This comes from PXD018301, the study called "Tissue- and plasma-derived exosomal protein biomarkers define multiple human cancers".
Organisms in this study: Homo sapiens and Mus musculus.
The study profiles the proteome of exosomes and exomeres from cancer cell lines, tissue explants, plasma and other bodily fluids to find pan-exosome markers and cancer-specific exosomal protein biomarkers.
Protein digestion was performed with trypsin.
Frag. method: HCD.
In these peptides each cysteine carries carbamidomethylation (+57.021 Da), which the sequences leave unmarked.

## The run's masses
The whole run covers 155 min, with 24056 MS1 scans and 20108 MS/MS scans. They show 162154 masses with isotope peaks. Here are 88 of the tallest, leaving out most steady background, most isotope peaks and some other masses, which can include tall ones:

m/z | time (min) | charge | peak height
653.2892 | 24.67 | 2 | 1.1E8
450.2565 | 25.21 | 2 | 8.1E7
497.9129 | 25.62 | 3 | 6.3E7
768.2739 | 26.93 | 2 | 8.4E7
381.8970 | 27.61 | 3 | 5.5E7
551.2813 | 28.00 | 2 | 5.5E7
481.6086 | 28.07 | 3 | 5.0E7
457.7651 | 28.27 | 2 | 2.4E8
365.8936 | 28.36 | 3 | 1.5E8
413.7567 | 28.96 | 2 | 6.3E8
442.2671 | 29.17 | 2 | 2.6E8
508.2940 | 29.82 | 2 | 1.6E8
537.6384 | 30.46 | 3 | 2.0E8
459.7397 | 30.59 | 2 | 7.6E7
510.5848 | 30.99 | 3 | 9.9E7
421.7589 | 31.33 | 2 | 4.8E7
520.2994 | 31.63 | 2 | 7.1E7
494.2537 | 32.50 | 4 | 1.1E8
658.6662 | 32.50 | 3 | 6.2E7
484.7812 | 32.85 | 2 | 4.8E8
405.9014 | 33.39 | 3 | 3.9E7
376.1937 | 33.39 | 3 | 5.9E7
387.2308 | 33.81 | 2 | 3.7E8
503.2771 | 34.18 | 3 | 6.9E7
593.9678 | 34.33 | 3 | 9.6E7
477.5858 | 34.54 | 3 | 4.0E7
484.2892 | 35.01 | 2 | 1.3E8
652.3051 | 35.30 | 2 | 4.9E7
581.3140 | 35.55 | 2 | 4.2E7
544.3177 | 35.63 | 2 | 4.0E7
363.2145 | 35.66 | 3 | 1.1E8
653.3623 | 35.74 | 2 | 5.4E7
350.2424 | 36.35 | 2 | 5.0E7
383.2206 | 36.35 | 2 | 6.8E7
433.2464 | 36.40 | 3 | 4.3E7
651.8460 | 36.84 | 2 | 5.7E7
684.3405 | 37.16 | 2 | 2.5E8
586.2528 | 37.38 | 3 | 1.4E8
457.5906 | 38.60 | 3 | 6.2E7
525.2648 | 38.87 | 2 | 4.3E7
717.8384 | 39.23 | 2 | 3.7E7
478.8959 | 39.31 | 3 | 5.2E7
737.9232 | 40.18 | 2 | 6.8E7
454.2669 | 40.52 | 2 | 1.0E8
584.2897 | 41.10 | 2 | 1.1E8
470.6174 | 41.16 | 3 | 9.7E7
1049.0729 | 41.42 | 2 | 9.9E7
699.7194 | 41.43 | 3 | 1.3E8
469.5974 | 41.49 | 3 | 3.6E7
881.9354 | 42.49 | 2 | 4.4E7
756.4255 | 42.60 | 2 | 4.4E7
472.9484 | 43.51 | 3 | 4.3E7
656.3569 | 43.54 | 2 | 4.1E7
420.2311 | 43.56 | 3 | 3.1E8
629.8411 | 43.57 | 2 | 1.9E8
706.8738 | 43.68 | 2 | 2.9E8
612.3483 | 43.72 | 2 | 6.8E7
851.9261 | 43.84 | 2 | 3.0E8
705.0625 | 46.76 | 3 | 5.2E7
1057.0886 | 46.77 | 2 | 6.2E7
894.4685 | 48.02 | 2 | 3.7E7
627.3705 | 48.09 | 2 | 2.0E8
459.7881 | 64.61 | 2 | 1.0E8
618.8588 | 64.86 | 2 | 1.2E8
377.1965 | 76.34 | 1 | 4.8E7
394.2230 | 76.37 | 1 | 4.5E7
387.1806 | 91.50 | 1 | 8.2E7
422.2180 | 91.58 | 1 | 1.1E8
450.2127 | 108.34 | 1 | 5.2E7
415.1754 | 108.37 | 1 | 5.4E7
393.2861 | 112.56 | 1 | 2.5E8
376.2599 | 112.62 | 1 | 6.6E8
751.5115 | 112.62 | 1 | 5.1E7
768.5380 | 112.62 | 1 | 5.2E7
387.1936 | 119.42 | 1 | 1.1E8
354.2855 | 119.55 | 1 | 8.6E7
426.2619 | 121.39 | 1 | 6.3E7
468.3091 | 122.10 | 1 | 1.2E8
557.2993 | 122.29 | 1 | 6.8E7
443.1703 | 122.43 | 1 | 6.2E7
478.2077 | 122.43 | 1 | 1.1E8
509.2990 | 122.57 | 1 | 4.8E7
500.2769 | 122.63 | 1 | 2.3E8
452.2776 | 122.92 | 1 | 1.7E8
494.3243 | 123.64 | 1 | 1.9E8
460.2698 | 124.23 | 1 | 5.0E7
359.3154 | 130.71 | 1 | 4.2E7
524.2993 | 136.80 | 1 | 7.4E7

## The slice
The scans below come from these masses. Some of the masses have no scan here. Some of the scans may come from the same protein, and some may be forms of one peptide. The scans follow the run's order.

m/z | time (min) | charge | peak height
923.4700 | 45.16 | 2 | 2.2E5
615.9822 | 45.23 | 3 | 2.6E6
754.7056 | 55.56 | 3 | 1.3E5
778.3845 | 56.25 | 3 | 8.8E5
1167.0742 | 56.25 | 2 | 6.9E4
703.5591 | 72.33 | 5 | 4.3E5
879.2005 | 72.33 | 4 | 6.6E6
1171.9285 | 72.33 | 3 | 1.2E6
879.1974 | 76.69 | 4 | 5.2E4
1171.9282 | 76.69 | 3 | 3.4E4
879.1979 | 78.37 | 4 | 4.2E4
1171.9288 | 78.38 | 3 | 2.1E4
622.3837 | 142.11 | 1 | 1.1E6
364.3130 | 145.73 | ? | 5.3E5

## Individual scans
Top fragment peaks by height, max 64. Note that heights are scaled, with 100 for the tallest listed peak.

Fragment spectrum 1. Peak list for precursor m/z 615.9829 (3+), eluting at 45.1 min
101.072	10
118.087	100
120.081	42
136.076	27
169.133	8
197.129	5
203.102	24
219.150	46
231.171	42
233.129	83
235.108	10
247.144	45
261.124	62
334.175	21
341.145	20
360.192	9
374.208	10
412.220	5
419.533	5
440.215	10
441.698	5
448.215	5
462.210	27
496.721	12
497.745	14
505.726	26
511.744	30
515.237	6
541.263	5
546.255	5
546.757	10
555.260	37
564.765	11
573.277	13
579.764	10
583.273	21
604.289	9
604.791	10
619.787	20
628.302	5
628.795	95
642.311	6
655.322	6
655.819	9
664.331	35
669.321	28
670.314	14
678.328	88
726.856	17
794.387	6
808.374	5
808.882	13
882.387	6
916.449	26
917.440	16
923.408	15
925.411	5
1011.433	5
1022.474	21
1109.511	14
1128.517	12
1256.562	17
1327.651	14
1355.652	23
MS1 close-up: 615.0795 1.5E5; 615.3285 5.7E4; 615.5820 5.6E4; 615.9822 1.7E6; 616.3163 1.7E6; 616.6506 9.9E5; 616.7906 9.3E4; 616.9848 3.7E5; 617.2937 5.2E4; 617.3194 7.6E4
Hits:
* VFSPGPHGHPDQVPYIV	99%
Source protein: Gag-Pol polyprotein (Q1KYL9, Mus musculus)
Identified fragments:
101.072	10	Q immonium
118.087	100	y1
120.081	42	F immonium
136.076	27	Y immonium
169.133	8	int. VP-CO
197.129	5	int. VP
203.102	24	unknown
219.150	46	a2
231.171	42	y2
233.129	83	int. PY-CO
235.108	10	int. FS
247.144	45	b2
261.124	62	int. PY
334.175	21	b3
341.145	20	int. PDQ
360.192	9	int. VPY
374.208	10	int. PYI
412.220	5	unknown
419.533	5	unknown
440.215	10	int. PDQV
441.698	5	unknown
448.215	5	unknown
462.210	27	unknown
496.721	12	unknown
497.745	14	unknown
505.726	26	unknown
511.744	30	unknown
515.237	6	unknown
541.263	5	unknown
546.255	5	unknown
546.757	10	unknown
555.260	37	unknown
564.765	11	b11^2+
573.277	13	unknown
579.764	10	unknown
583.273	21	int. PGPHGH
604.289	9	unknown
604.791	10	unknown
619.787	20	b12-H2O^2+
628.302	5	unknown
628.795	95	b12^2+
642.311	6	unknown
655.322	6	unknown
655.819	9	unknown
664.331	35	unknown
669.321	28	b13-H2O^2+
670.314	14	unknown
678.328	88	b13^2+
726.856	17	b14^2+
794.387	6	unknown
808.374	5	unknown
808.882	13	unknown
882.387	6	unknown
916.449	26	b9
917.440	16	unknown
923.408	15	unknown
925.411	5	unknown
1011.433	5	unknown
1022.474	21	unknown
1109.511	14	unknown
1128.517	12	b11
1256.562	17	unknown
1327.651	14	a13
1355.652	23	b13

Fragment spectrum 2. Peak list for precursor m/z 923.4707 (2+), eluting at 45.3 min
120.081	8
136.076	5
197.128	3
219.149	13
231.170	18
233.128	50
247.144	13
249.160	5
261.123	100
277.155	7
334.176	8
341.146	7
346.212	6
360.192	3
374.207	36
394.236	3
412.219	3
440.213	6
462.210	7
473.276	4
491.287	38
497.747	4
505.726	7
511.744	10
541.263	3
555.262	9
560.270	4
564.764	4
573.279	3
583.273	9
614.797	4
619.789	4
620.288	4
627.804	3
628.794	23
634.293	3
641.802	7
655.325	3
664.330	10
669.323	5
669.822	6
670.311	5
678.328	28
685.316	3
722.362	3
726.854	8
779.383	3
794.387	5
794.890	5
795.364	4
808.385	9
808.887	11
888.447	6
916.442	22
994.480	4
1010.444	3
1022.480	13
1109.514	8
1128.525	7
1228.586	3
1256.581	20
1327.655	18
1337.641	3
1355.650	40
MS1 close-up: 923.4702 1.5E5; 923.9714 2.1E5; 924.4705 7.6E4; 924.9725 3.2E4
The same neutral mass as scan 1, in a different charge state and at about the same time. Shared peaks include that scan's b9, b11, b11^2+, b12^2+, b13, b13^2+, b14^2+ and y2.
Hits:
* VFSPGPHGHPDQVPYIV	99%
Source protein: Gag-Pol polyprotein (Q1KYL9, Mus musculus)
Identified fragments:
120.081	8	F immonium
136.076	5	Y immonium
197.128	3	int. VP
219.149	13	a2
231.170	18	y2
233.128	50	int. PY-CO
247.144	13	b2
249.160	5	int. YI-CO
261.123	100	int. PY
277.155	7	int. YI
334.176	8	b3
341.146	7	int. PDQ
346.212	6	unknown
360.192	3	int. VPY
374.207	36	int. PYI
394.236	3	y3
412.219	3	unknown
440.213	6	int. PDQV
462.210	7	unknown
473.276	4	y4-H2O
491.287	38	y4
497.747	4	unknown
505.726	7	unknown
511.744	10	unknown
541.263	3	unknown
555.262	9	unknown
560.270	4	unknown
564.764	4	b11^2+
573.279	3	unknown
583.273	9	int. PGPHGH
614.797	4	unknown
619.789	4	b12-H2O^2+
620.288	4	b12-H2O^2+ iso1
627.804	3	unknown
628.794	23	b12^2+
634.293	3	unknown
641.802	7	unknown
655.325	3	unknown
664.330	10	unknown
669.323	5	b13-H2O^2+
669.822	6	b13-H2O^2+ iso1
670.311	5	unknown
678.328	28	b13^2+
685.316	3	unknown
722.362	3	b7
726.854	8	b14^2+
779.383	3	b8
794.387	5	unknown
794.890	5	unknown
795.364	4	unknown
808.385	9	b15^2+
808.887	11	b15^2+ iso1
888.447	6	a9
916.442	22	b9
994.480	4	unknown
1010.444	3	unknown
1022.480	13	unknown
1109.514	8	unknown
1128.525	7	b11
1228.586	3	a12
1256.581	20	b12
1327.655	18	a13
1337.641	3	b13-H2O
1355.650	40	b13

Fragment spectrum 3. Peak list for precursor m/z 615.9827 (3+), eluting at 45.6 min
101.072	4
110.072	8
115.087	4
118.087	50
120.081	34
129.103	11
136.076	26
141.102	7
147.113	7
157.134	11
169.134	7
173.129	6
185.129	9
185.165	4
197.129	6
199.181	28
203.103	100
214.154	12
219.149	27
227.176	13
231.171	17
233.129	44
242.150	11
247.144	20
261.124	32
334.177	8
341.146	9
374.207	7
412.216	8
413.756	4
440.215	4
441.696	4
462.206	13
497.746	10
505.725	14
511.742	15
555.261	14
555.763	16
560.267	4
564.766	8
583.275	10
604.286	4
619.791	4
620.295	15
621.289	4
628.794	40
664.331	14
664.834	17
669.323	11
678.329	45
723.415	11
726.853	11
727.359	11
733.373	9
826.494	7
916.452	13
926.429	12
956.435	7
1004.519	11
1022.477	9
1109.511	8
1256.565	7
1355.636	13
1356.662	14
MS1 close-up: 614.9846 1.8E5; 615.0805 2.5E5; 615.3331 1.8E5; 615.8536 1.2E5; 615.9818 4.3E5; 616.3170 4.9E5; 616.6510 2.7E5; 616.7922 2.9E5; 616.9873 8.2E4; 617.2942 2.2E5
Same neutral mass as scan 2, at another charge and at about the same time. The peaks in common include that scan's b9, b11^2+, b12, b12^2+, b13, b13^2+, b14^2+ and y2.
Hits:
* VFSPGPHGHPDQVPYIV	99%
Source protein: Gag-Pol polyprotein (Q1KYL9, Mus musculus)
Identified fragments:
101.072	4	Q immonium
110.072	8	H immonium
115.087	4	unknown
118.087	50	y1
120.081	34	F immonium
129.103	11	unknown
136.076	26	Y immonium
141.102	7	unknown
147.113	7	unknown
157.134	11	unknown
169.134	7	unknown
173.129	6	unknown
185.129	9	unknown
185.165	4	unknown
197.129	6	unknown
199.181	28	unknown
203.103	100	unknown
214.154	12	unknown
219.149	27	a2
227.176	13	unknown
231.171	17	y2
233.129	44	unknown
242.150	11	unknown
247.144	20	b2
261.124	32	unknown
334.177	8	b3
341.146	9	int. PDQ
374.207	7	int. PYI
412.216	8	unknown
413.756	4	unknown
440.215	4	int. PDQV
441.696	4	unknown
462.206	13	unknown
497.746	10	unknown
505.725	14	unknown
511.742	15	unknown
555.261	14	unknown
555.763	16	b11-H2O^2+
560.267	4	unknown
564.766	8	b11^2+
583.275	10	int. PGPHGH
604.286	4	unknown
619.791	4	b12-H2O^2+
620.295	15	unknown
621.289	4	unknown
628.794	40	b12^2+
664.331	14	unknown
664.834	17	unknown
669.323	11	b13-H2O^2+
678.329	45	b13^2+
723.415	11	unknown
726.853	11	b14^2+
727.359	11	b14^2+ iso1
733.373	9	unknown
826.494	7	unknown
916.452	13	b9
926.429	12	unknown
956.435	7	unknown
1004.519	11	unknown
1022.477	9	unknown
1109.511	8	unknown
1256.565	7	b12
1355.636	13	b13
1356.662	14	unknown

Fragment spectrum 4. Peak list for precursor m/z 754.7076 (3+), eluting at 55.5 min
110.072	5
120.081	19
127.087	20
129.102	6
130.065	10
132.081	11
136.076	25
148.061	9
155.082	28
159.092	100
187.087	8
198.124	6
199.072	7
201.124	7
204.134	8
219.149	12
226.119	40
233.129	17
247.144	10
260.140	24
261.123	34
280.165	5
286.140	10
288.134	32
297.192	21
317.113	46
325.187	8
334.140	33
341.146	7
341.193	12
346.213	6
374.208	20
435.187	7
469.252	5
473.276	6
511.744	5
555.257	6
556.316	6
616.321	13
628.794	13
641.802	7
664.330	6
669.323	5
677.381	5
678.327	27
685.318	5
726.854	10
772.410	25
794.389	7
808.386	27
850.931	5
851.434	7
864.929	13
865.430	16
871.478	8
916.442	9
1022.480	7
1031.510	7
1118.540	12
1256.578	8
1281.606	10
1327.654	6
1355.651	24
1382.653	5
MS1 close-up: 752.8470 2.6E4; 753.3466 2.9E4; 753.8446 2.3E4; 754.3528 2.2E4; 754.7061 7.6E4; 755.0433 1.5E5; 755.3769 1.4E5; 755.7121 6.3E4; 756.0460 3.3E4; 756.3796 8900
Against scan 1, this peptide measures about 416.17 Da heavier. Recurring here: that scan's b2, b9, b12^2+, b13, b13^2+ and b14^2+.
Hits:
* VFSPGPHGHPDQVPYIVTWE	99%
Source protein: Gag-Pol polyprotein (Q1KYL9, Mus musculus)
Identified fragments:
110.072	5	H immonium
120.081	19	F immonium
127.087	20	unknown
129.102	6	unknown
130.065	10	unknown
132.081	11	unknown
136.076	25	Y immonium
148.061	9	y1
155.082	28	unknown
159.092	100	W immonium
187.087	8	unknown
198.124	6	unknown
199.072	7	unknown
201.124	7	unknown
204.134	8	unknown
219.149	12	a2
226.119	40	unknown
233.129	17	unknown
247.144	10	b2
260.140	24	unknown
261.123	34	unknown
280.165	5	unknown
286.140	10	unknown
288.134	32	unknown
297.192	21	unknown
317.113	46	unknown
325.187	8	int. QVP
334.140	33	y2
341.146	7	int. PDQ
341.193	12	unknown
346.213	6	unknown
374.208	20	int. PYI
435.187	7	y3
469.252	5	unknown
473.276	6	int. VPYI
511.744	5	unknown
555.257	6	unknown
556.316	6	unknown
616.321	13	unknown
628.794	13	b12^2+
641.802	7	unknown
664.330	6	unknown
669.323	5	b13-H2O^2+
677.381	5	unknown
678.327	27	b13^2+
685.318	5	unknown
726.854	10	b14^2+
772.410	25	unknown
794.389	7	unknown
808.386	27	b15^2+
850.931	5	unknown
851.434	7	unknown
864.929	13	b16^2+
865.430	16	b16^2+ iso1
871.478	8	unknown
916.442	9	b9
1022.480	7	unknown
1031.510	7	unknown
1118.540	12	unknown
1256.578	8	b12
1281.606	10	unknown
1327.654	6	a13
1355.651	24	b13
1382.653	5	unknown

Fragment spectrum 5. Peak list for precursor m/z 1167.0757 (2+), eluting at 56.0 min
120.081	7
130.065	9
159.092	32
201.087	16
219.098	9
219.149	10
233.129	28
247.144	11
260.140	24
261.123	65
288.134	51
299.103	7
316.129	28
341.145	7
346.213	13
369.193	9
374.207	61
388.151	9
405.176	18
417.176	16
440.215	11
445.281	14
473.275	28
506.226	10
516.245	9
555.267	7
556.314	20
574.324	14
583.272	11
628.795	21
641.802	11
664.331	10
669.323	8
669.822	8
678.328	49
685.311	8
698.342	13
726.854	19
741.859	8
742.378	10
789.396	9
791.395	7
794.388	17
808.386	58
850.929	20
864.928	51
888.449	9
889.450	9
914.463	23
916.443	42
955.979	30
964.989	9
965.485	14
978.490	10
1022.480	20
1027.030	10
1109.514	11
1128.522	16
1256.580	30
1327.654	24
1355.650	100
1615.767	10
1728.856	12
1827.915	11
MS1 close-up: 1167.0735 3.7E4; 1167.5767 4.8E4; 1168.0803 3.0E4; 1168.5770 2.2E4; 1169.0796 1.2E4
Against scan 4, this peptide measures about 71.04 Da heavier. The peaks in common include scan 4's b9, b12, b12^2+, b13, b13^2+, b14^2+, b15^2+ and b16^2+. Moved by the same mass: scan 4's y1 to 219.098 (y2 here), y2 to 405.176 (y3 here), y3 to 506.226 (y4 here).
Hits:
* VFSPGPHGHPDQVPYIVTWEA	99%
Source protein: Gag-Pol polyprotein (Q1KYL9, Mus musculus)
Identified fragments:
120.081	7	F immonium
130.065	9	unknown
159.092	32	W immonium
201.087	16	y2-H2O
219.098	9	y2
219.149	10	a2
233.129	28	int. PY-CO
247.144	11	b2
260.140	24	int. TW-CO
261.123	65	int. PY
288.134	51	int. TW
299.103	7	unknown
316.129	28	int. WE
341.145	7	int. PDQ
346.213	13	unknown
369.193	9	unknown
374.207	61	int. PYI
388.151	9	unknown
405.176	18	y3
417.176	16	int. TWE
440.215	11	int. PDQV
445.281	14	unknown
473.275	28	int. VPYI
506.226	10	y4
516.245	9	int. VTWE
555.267	7	unknown
556.314	20	unknown
574.324	14	int. PYIVT
583.272	11	int. PGPHGH
628.795	21	b12^2+
641.802	11	unknown
664.331	10	unknown
669.323	8	b13-H2O^2+
669.822	8	b13-NH3^2+
678.328	49	b13^2+
685.311	8	unknown
698.342	13	unknown
726.854	19	b14^2+
741.859	8	unknown
742.378	10	unknown
789.396	9	unknown
791.395	7	unknown
794.388	17	unknown
808.386	58	b15^2+
850.929	20	unknown
864.928	51	b16^2+
888.449	9	a9
889.450	9	a9 iso1
914.463	23	b17^2+
916.443	42	b9
955.979	30	b18-H2O^2+
964.989	9	b18^2+
965.485	14	b18^2+ iso1
978.490	10	y8
1022.480	20	unknown
1027.030	10	unknown
1109.514	11	unknown
1128.522	16	b11
1256.580	30	b12
1327.654	24	a13
1355.650	100	b13
1615.767	10	b15
1728.856	12	b16
1827.915	11	b17

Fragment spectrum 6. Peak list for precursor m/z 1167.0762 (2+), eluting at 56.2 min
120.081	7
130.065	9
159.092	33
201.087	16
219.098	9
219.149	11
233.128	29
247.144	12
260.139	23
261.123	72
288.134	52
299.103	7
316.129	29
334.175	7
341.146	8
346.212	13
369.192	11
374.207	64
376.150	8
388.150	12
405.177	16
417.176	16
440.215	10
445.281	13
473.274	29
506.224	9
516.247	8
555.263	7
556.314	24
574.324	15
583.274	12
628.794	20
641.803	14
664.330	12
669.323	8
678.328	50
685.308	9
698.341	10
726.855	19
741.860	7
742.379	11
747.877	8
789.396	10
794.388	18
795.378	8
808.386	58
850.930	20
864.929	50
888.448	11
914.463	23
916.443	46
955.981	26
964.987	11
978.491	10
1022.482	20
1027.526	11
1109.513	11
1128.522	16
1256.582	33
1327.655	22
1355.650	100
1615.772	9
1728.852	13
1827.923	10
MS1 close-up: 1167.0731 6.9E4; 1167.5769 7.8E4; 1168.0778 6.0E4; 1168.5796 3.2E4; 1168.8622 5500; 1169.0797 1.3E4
Same precursor as scan 5 and at about the same time. The peaks in common include that scan's b16^2+, b17, b17^2+, b18^2+, y2, y3, y4 and y8.
Hits:
* VFSPGPHGHPDQVPYIVTWEA	99%
Source protein: Gag-Pol polyprotein (Q1KYL9, Mus musculus)
Identified fragments:
120.081	7	F immonium
130.065	9	unknown
159.092	33	W immonium
201.087	16	y2-H2O
219.098	9	y2
219.149	11	a2
233.128	29	int. PY-CO
247.144	12	b2
260.139	23	int. TW-CO
261.123	72	int. PY
288.134	52	int. TW
299.103	7	unknown
316.129	29	int. WE
334.175	7	b3
341.146	8	int. PDQ
346.212	13	unknown
369.192	11	unknown
374.207	64	int. PYI
376.150	8	unknown
388.150	12	unknown
405.177	16	y3
417.176	16	int. TWE
440.215	10	int. PDQV
445.281	13	unknown
473.274	29	int. VPYI
506.224	9	y4
516.247	8	int. VTWE
555.263	7	unknown
556.314	24	unknown
574.324	15	int. PYIVT
583.274	12	int. PGPHGH
628.794	20	b12^2+
641.803	14	unknown
664.330	12	unknown
669.323	8	b13-H2O^2+
678.328	50	b13^2+
685.308	9	unknown
698.341	10	unknown
726.855	19	b14^2+
741.860	7	unknown
742.379	11	unknown
747.877	8	unknown
789.396	10	unknown
794.388	18	unknown
795.378	8	unknown
808.386	58	b15^2+
850.930	20	unknown
864.929	50	b16^2+
888.448	11	a9
914.463	23	b17^2+
916.443	46	b9
955.981	26	b18-H2O^2+
964.987	11	b18^2+
978.491	10	y8
1022.482	20	unknown
1027.526	11	unknown
1109.513	11	unknown
1128.522	16	b11
1256.582	33	b12
1327.655	22	a13
1355.650	100	b13
1615.772	9	b15
1728.852	13	b16
1827.923	10	b17

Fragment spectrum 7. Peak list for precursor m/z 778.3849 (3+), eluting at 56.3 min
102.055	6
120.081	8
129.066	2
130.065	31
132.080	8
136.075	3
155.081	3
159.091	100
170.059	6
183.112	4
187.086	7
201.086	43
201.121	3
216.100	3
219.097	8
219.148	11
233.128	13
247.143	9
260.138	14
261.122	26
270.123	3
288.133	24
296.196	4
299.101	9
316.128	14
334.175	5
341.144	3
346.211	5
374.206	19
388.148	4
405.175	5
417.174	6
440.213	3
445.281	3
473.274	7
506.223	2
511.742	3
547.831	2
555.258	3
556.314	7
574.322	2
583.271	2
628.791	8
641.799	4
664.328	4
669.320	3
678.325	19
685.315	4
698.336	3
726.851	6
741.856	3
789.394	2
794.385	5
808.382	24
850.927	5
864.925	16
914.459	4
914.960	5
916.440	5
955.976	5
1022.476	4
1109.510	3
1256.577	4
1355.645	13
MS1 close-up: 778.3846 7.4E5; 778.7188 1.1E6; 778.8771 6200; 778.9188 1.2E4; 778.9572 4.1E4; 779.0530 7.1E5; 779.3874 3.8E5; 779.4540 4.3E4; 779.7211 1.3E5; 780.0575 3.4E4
Same neutral mass as scan 5, in a different charge state and at about the same time. Shared peaks include scan 5's b13^2+, b14^2+, b15^2+, b16^2+, b17^2+, y2, y3 and y4.
Hits:
* VFSPGPHGHPDQVPYIVTWEA	99%
Source protein: Gag-Pol polyprotein (Q1KYL9, Mus musculus)
Identified fragments:
102.055	6	E immonium
120.081	8	F immonium
129.066	2	unknown
130.065	31	unknown
132.080	8	unknown
136.075	3	Y immonium
155.081	3	int. PG
159.091	100	W immonium
170.059	6	unknown
183.112	4	int. VT-H2O
187.086	7	unknown
201.086	43	y2-H2O
201.121	3	int. VT
216.100	3	unknown
219.097	8	y2
219.148	11	a2
233.128	13	int. PY-CO
247.143	9	b2
260.138	14	int. TW-CO
261.122	26	int. PY
270.123	3	int. TW-H2O
288.133	24	int. TW
296.196	4	unknown
299.101	9	unknown
316.128	14	int. WE
334.175	5	b3
341.144	3	int. PDQ
346.211	5	unknown
374.206	19	int. PYI
388.148	4	unknown
405.175	5	y3
417.174	6	int. TWE
440.213	3	int. PDQV
445.281	3	unknown
473.274	7	int. VPYI
506.223	2	y4
511.742	3	unknown
547.831	2	unknown
555.258	3	unknown
556.314	7	unknown
574.322	2	int. PYIVT
583.271	2	int. PGPHGH
628.791	8	b12^2+
641.799	4	unknown
664.328	4	unknown
669.320	3	b13-H2O^2+
678.325	19	b13^2+
685.315	4	unknown
698.336	3	unknown
726.851	6	b14^2+
741.856	3	unknown
789.394	2	unknown
794.385	5	unknown
808.382	24	b15^2+
850.927	5	unknown
864.925	16	b16^2+
914.459	4	b17^2+
914.960	5	b17^2+ iso1
916.440	5	b9
955.976	5	b18-H2O^2+
1022.476	4	unknown
1109.510	3	unknown
1256.577	4	b12
1355.645	13	b13

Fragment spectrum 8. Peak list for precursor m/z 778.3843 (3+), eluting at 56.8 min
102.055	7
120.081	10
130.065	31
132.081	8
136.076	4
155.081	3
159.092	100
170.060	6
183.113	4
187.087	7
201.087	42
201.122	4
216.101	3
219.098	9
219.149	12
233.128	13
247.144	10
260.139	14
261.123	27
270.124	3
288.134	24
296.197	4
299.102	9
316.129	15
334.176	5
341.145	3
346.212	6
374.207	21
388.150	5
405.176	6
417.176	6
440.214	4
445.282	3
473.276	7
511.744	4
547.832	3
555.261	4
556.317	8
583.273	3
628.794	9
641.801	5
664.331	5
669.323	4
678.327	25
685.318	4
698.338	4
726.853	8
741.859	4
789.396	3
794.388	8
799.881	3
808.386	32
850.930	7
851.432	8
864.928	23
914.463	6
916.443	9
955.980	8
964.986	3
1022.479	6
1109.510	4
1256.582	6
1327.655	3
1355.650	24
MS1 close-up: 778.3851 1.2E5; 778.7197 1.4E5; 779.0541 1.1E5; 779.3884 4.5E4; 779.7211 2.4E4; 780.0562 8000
Same precursor as scan 7. The peaks in common include that scan's b13, b13^2+, b14^2+, b15^2+, b16^2+, b17^2+, y2 and y3.
Hits:
* VFSPGPHGHPDQVPYIVTWEA	99%
Source protein: Gag-Pol polyprotein (Q1KYL9, Mus musculus)
Identified fragments:
102.055	7	E immonium
120.081	10	F immonium
130.065	31	unknown
132.081	8	unknown
136.076	4	Y immonium
155.081	3	int. PG
159.092	100	W immonium
170.060	6	unknown
183.113	4	int. VT-H2O
187.087	7	unknown
201.087	42	y2-H2O
201.122	4	int. VT
216.101	3	unknown
219.098	9	y2
219.149	12	a2
233.128	13	int. PY-CO
247.144	10	b2
260.139	14	int. TW-CO
261.123	27	int. PY
270.124	3	int. TW-H2O
288.134	24	int. TW
296.197	4	unknown
299.102	9	unknown
316.129	15	int. WE
334.176	5	b3
341.145	3	int. PDQ
346.212	6	unknown
374.207	21	int. PYI
388.150	5	unknown
405.176	6	y3
417.176	6	int. TWE
440.214	4	int. PDQV
445.282	3	unknown
473.276	7	int. VPYI
511.744	4	unknown
547.832	3	unknown
555.261	4	unknown
556.317	8	unknown
583.273	3	int. PGPHGH
628.794	9	b12^2+
641.801	5	unknown
664.331	5	unknown
669.323	4	b13-H2O^2+
678.327	25	b13^2+
685.318	4	unknown
698.338	4	unknown
726.853	8	b14^2+
741.859	4	unknown
789.396	3	unknown
794.388	8	unknown
799.881	3	b15-NH3^2+
808.386	32	b15^2+
850.930	7	unknown
851.432	8	unknown
864.928	23	b16^2+
914.463	6	b17^2+
916.443	9	b9
955.980	8	b18-H2O^2+
964.986	3	b18^2+
1022.479	6	unknown
1109.510	4	unknown
1256.582	6	b12
1327.655	3	a13
1355.650	24	b13

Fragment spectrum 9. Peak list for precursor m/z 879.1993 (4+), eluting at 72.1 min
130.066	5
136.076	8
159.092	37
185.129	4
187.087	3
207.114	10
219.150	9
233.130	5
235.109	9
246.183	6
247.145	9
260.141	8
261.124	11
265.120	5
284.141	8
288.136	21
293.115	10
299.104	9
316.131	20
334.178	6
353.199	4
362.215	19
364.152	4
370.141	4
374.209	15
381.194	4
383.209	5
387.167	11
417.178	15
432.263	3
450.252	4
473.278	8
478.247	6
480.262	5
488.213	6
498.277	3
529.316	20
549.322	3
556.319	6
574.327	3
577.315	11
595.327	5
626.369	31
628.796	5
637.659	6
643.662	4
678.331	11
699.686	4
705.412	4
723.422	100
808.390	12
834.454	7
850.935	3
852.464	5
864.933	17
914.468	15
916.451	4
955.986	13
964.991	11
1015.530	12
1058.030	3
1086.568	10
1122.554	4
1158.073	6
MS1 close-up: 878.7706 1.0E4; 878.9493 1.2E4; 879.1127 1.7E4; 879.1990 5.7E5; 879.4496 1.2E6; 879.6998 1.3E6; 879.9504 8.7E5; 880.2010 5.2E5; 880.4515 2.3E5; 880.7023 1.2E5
Compared with scan 6, the neutral mass is about 1180.63 Da heavier. Shared peaks include that scan's b3, b9, b12^2+, b13^2+, b15^2+, b16^2+, b17^2+ and b18^2+.
Hits:
* VFSPGPHGHPDQVPYIVTWEAIAYEPPPWVK	99%
Source protein: Gag-Pol polyprotein (Q1KYL9, Mus musculus)
Identified fragments:
130.066	5	unknown
136.076	8	Y immonium
159.092	37	W immonium
185.129	4	int. AI
187.087	3	unknown
207.114	10	int. FS-CO
219.150	9	a2
233.130	5	int. PY-CO
235.109	9	int. FS
246.183	6	y2
247.145	9	b2
260.141	8	int. TW-CO
261.124	11	int. PY
265.120	5	int. YE-CO
284.141	8	int. PW
288.136	21	int. TW
293.115	10	int. YE
299.104	9	unknown
316.131	20	int. WE
334.178	6	b3
353.199	4	unknown
362.215	19	y6^2+
364.152	4	int. AYE
370.141	4	unknown
374.209	15	int. PYI
381.194	4	b8-H2O^2+
383.209	5	int. PWV
387.167	11	int. WEA
417.178	15	int. TWE
432.263	3	y3
450.252	4	unknown
473.278	8	int. VPYI
478.247	6	int. PPPW
480.262	5	int. PPWV
488.213	6	int. TWEA
498.277	3	unknown
529.316	20	y4
549.322	3	unknown
556.319	6	unknown
574.327	3	int. PYIVT
577.315	11	int. PPPWV
595.327	5	unknown
626.369	31	y5
628.796	5	b12^2+
637.659	6	unknown
643.662	4	b18^3+
678.331	11	b13^2+
699.686	4	unknown
705.412	4	unknown
723.422	100	y6
808.390	12	b15^2+
834.454	7	y7-H2O
850.935	3	unknown
852.464	5	y7
864.933	17	b16^2+
914.468	15	b17^2+
916.451	4	b9
955.986	13	b18-H2O^2+
964.991	11	b18^2+
1015.530	12	y8
1058.030	3	b19^2+
1086.568	10	y9
1122.554	4	b20^2+
1158.073	6	b21^2+

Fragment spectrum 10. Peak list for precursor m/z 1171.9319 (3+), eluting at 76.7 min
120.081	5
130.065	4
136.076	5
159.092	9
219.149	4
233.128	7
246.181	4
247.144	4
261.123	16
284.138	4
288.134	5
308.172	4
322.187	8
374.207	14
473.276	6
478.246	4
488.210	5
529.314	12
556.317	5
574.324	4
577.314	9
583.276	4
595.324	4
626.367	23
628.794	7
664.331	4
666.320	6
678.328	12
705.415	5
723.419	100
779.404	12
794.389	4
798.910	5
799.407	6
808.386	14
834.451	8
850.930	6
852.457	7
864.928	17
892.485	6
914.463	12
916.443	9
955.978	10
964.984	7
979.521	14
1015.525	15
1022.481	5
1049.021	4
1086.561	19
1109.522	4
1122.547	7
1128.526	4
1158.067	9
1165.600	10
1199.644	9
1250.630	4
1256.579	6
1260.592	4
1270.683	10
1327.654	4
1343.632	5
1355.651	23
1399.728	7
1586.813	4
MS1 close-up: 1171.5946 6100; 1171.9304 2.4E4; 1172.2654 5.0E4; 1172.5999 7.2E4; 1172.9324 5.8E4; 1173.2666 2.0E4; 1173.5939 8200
Same neutral mass as scan 9, at another charge, but 5 min later. Recurring here: scan 9's b21^2+, y2, y4, y5, y6, y7, y8 and y9.
Hits:
* VFSPGPHGHPDQVPYIVTWEAIAYEPPPWVK	99%
Source protein: Gag-Pol polyprotein (Q1KYL9, Mus musculus)
Identified fragments:
120.081	5	F immonium
130.065	4	unknown
136.076	5	Y immonium
159.092	9	W immonium
219.149	4	a2
233.128	7	int. PY-CO
246.181	4	y2
247.144	4	b2
261.123	16	int. PY
284.138	4	int. PW
288.134	5	int. TW
308.172	4	unknown
322.187	8	unknown
374.207	14	int. PYI
473.276	6	int. VPYI
478.246	4	int. PPPW
488.210	5	int. TWEA
529.314	12	y4
556.317	5	unknown
574.324	4	int. PYIVT
577.314	9	int. PPPWV
583.276	4	int. PGPHGH
595.324	4	unknown
626.367	23	y5
628.794	7	b12^2+
664.331	4	unknown
666.320	6	unknown
678.328	12	b13^2+
705.415	5	unknown
723.419	100	y6
779.404	12	unknown
794.389	4	unknown
798.910	5	unknown
799.407	6	unknown
808.386	14	b15^2+
834.451	8	y7-H2O
850.930	6	unknown
852.457	7	y7
864.928	17	b16^2+
892.485	6	unknown
914.463	12	b17^2+
916.443	9	b9
955.978	10	b18-H2O^2+
964.984	7	b18^2+
979.521	14	unknown
1015.525	15	y8
1022.481	5	unknown
1049.021	4	b19-H2O^2+
1086.561	19	y9
1109.522	4	unknown
1122.547	7	b20^2+
1128.526	4	b11
1158.067	9	b21^2+
1165.600	10	unknown
1199.644	9	y10
1250.630	4	unknown
1256.579	6	b12
1260.592	4	unknown
1270.683	10	y11
1327.654	4	a13
1343.632	5	unknown
1355.651	23	b13
1399.728	7	y12
1586.813	4	unknown

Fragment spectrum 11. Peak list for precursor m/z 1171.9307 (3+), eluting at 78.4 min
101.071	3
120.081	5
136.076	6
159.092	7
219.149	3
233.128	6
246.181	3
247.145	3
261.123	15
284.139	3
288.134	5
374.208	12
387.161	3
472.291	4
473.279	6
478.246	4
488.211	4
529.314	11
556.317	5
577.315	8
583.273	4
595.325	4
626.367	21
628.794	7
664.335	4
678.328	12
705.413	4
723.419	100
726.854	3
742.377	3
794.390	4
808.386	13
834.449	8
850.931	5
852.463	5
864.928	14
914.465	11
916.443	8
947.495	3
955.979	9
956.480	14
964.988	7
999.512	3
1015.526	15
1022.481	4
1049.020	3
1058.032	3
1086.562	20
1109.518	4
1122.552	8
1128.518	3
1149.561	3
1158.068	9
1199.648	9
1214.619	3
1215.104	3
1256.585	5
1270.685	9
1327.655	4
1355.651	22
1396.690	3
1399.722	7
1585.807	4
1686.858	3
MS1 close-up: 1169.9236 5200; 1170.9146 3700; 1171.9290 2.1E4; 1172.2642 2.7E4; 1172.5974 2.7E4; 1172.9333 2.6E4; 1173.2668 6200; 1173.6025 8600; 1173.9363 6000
Same neutral mass as scan 9, at another charge, but 6 min later. Recurring here: that scan's b21^2+, y2, y4, y5, y6, y7, y8 and y9.
Hits:
* VFSPGPHGHPDQVPYIVTWEAIAYEPPPWVK	99%
Source protein: Gag-Pol polyprotein (Q1KYL9, Mus musculus)
Identified fragments:
101.071	3	Q immonium
120.081	5	F immonium
136.076	6	Y immonium
159.092	7	W immonium
219.149	3	a2
233.128	6	int. PY-CO
246.181	3	y2
247.145	3	b2
261.123	15	int. PY
284.139	3	int. PW
288.134	5	int. TW
374.208	12	int. PYI
387.161	3	unknown
472.291	4	unknown
473.279	6	int. VPYI
478.246	4	int. PPPW
488.211	4	int. TWEA
529.314	11	y4
556.317	5	unknown
577.315	8	int. PPPWV
583.273	4	int. PGPHGH
595.325	4	unknown
626.367	21	y5
628.794	7	b12^2+
664.335	4	unknown
678.328	12	b13^2+
705.413	4	unknown
723.419	100	y6
726.854	3	b14^2+
742.377	3	unknown
794.390	4	unknown
808.386	13	b15^2+
834.449	8	y7-H2O
850.931	5	unknown
852.463	5	y7
864.928	14	b16^2+
914.465	11	b17^2+
916.443	8	b9
947.495	3	unknown
955.979	9	b18-H2O^2+
956.480	14	b18-NH3^2+
964.988	7	b18^2+
999.512	3	unknown
1015.526	15	y8
1022.481	4	unknown
1049.020	3	b19-H2O^2+
1058.032	3	b19^2+
1086.562	20	y9
1109.518	4	unknown
1122.552	8	b20^2+
1128.518	3	b11
1149.561	3	b21-NH3^2+
1158.068	9	b21^2+
1199.648	9	y10
1214.619	3	b22^2+
1215.104	3	unknown
1256.585	5	b12
1270.685	9	y11
1327.655	4	a13
1355.651	22	b13
1396.690	3	unknown
1399.722	7	y12
1585.807	4	y13
1686.858	3	y14

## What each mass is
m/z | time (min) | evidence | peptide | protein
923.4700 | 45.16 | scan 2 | VFSPGPHGHPDQVPYIV | Gag-Pol polyprotein (Q1KYL9)
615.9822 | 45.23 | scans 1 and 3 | VFSPGPHGHPDQVPYIV | Gag-Pol polyprotein (Q1KYL9)
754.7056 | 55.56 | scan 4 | VFSPGPHGHPDQVPYIVTWE | Gag-Pol polyprotein (Q1KYL9)
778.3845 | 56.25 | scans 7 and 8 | VFSPGPHGHPDQVPYIVTWEA | Gag-Pol polyprotein (Q1KYL9)
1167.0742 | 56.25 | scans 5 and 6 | VFSPGPHGHPDQVPYIVTWEA | Gag-Pol polyprotein (Q1KYL9)
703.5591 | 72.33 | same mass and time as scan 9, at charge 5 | VFSPGPHGHPDQVPYIVTWEAIAYEPPPWVK | Gag-Pol polyprotein (Q1KYL9)
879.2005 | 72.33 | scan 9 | VFSPGPHGHPDQVPYIVTWEAIAYEPPPWVK | Gag-Pol polyprotein (Q1KYL9)
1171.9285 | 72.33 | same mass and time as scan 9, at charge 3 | VFSPGPHGHPDQVPYIVTWEAIAYEPPPWVK | Gag-Pol polyprotein (Q1KYL9)
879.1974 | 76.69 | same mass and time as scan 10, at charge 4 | VFSPGPHGHPDQVPYIVTWEAIAYEPPPWVK | Gag-Pol polyprotein (Q1KYL9)
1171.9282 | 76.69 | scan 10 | VFSPGPHGHPDQVPYIVTWEAIAYEPPPWVK | Gag-Pol polyprotein (Q1KYL9)
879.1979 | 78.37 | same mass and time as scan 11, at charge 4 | VFSPGPHGHPDQVPYIVTWEAIAYEPPPWVK | Gag-Pol polyprotein (Q1KYL9)
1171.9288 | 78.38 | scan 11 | VFSPGPHGHPDQVPYIVTWEAIAYEPPPWVK | Gag-Pol polyprotein (Q1KYL9)
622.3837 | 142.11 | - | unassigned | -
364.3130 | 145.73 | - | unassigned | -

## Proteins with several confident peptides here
- Scans 1, 2, 3, 4, 5, 6, 7, 8, 9, 10 and 11: 4 peptides of Gag-Pol polyprotein (Q1KYL9, Mus musculus). These scans cover residues 68-98 of its 1734 residues.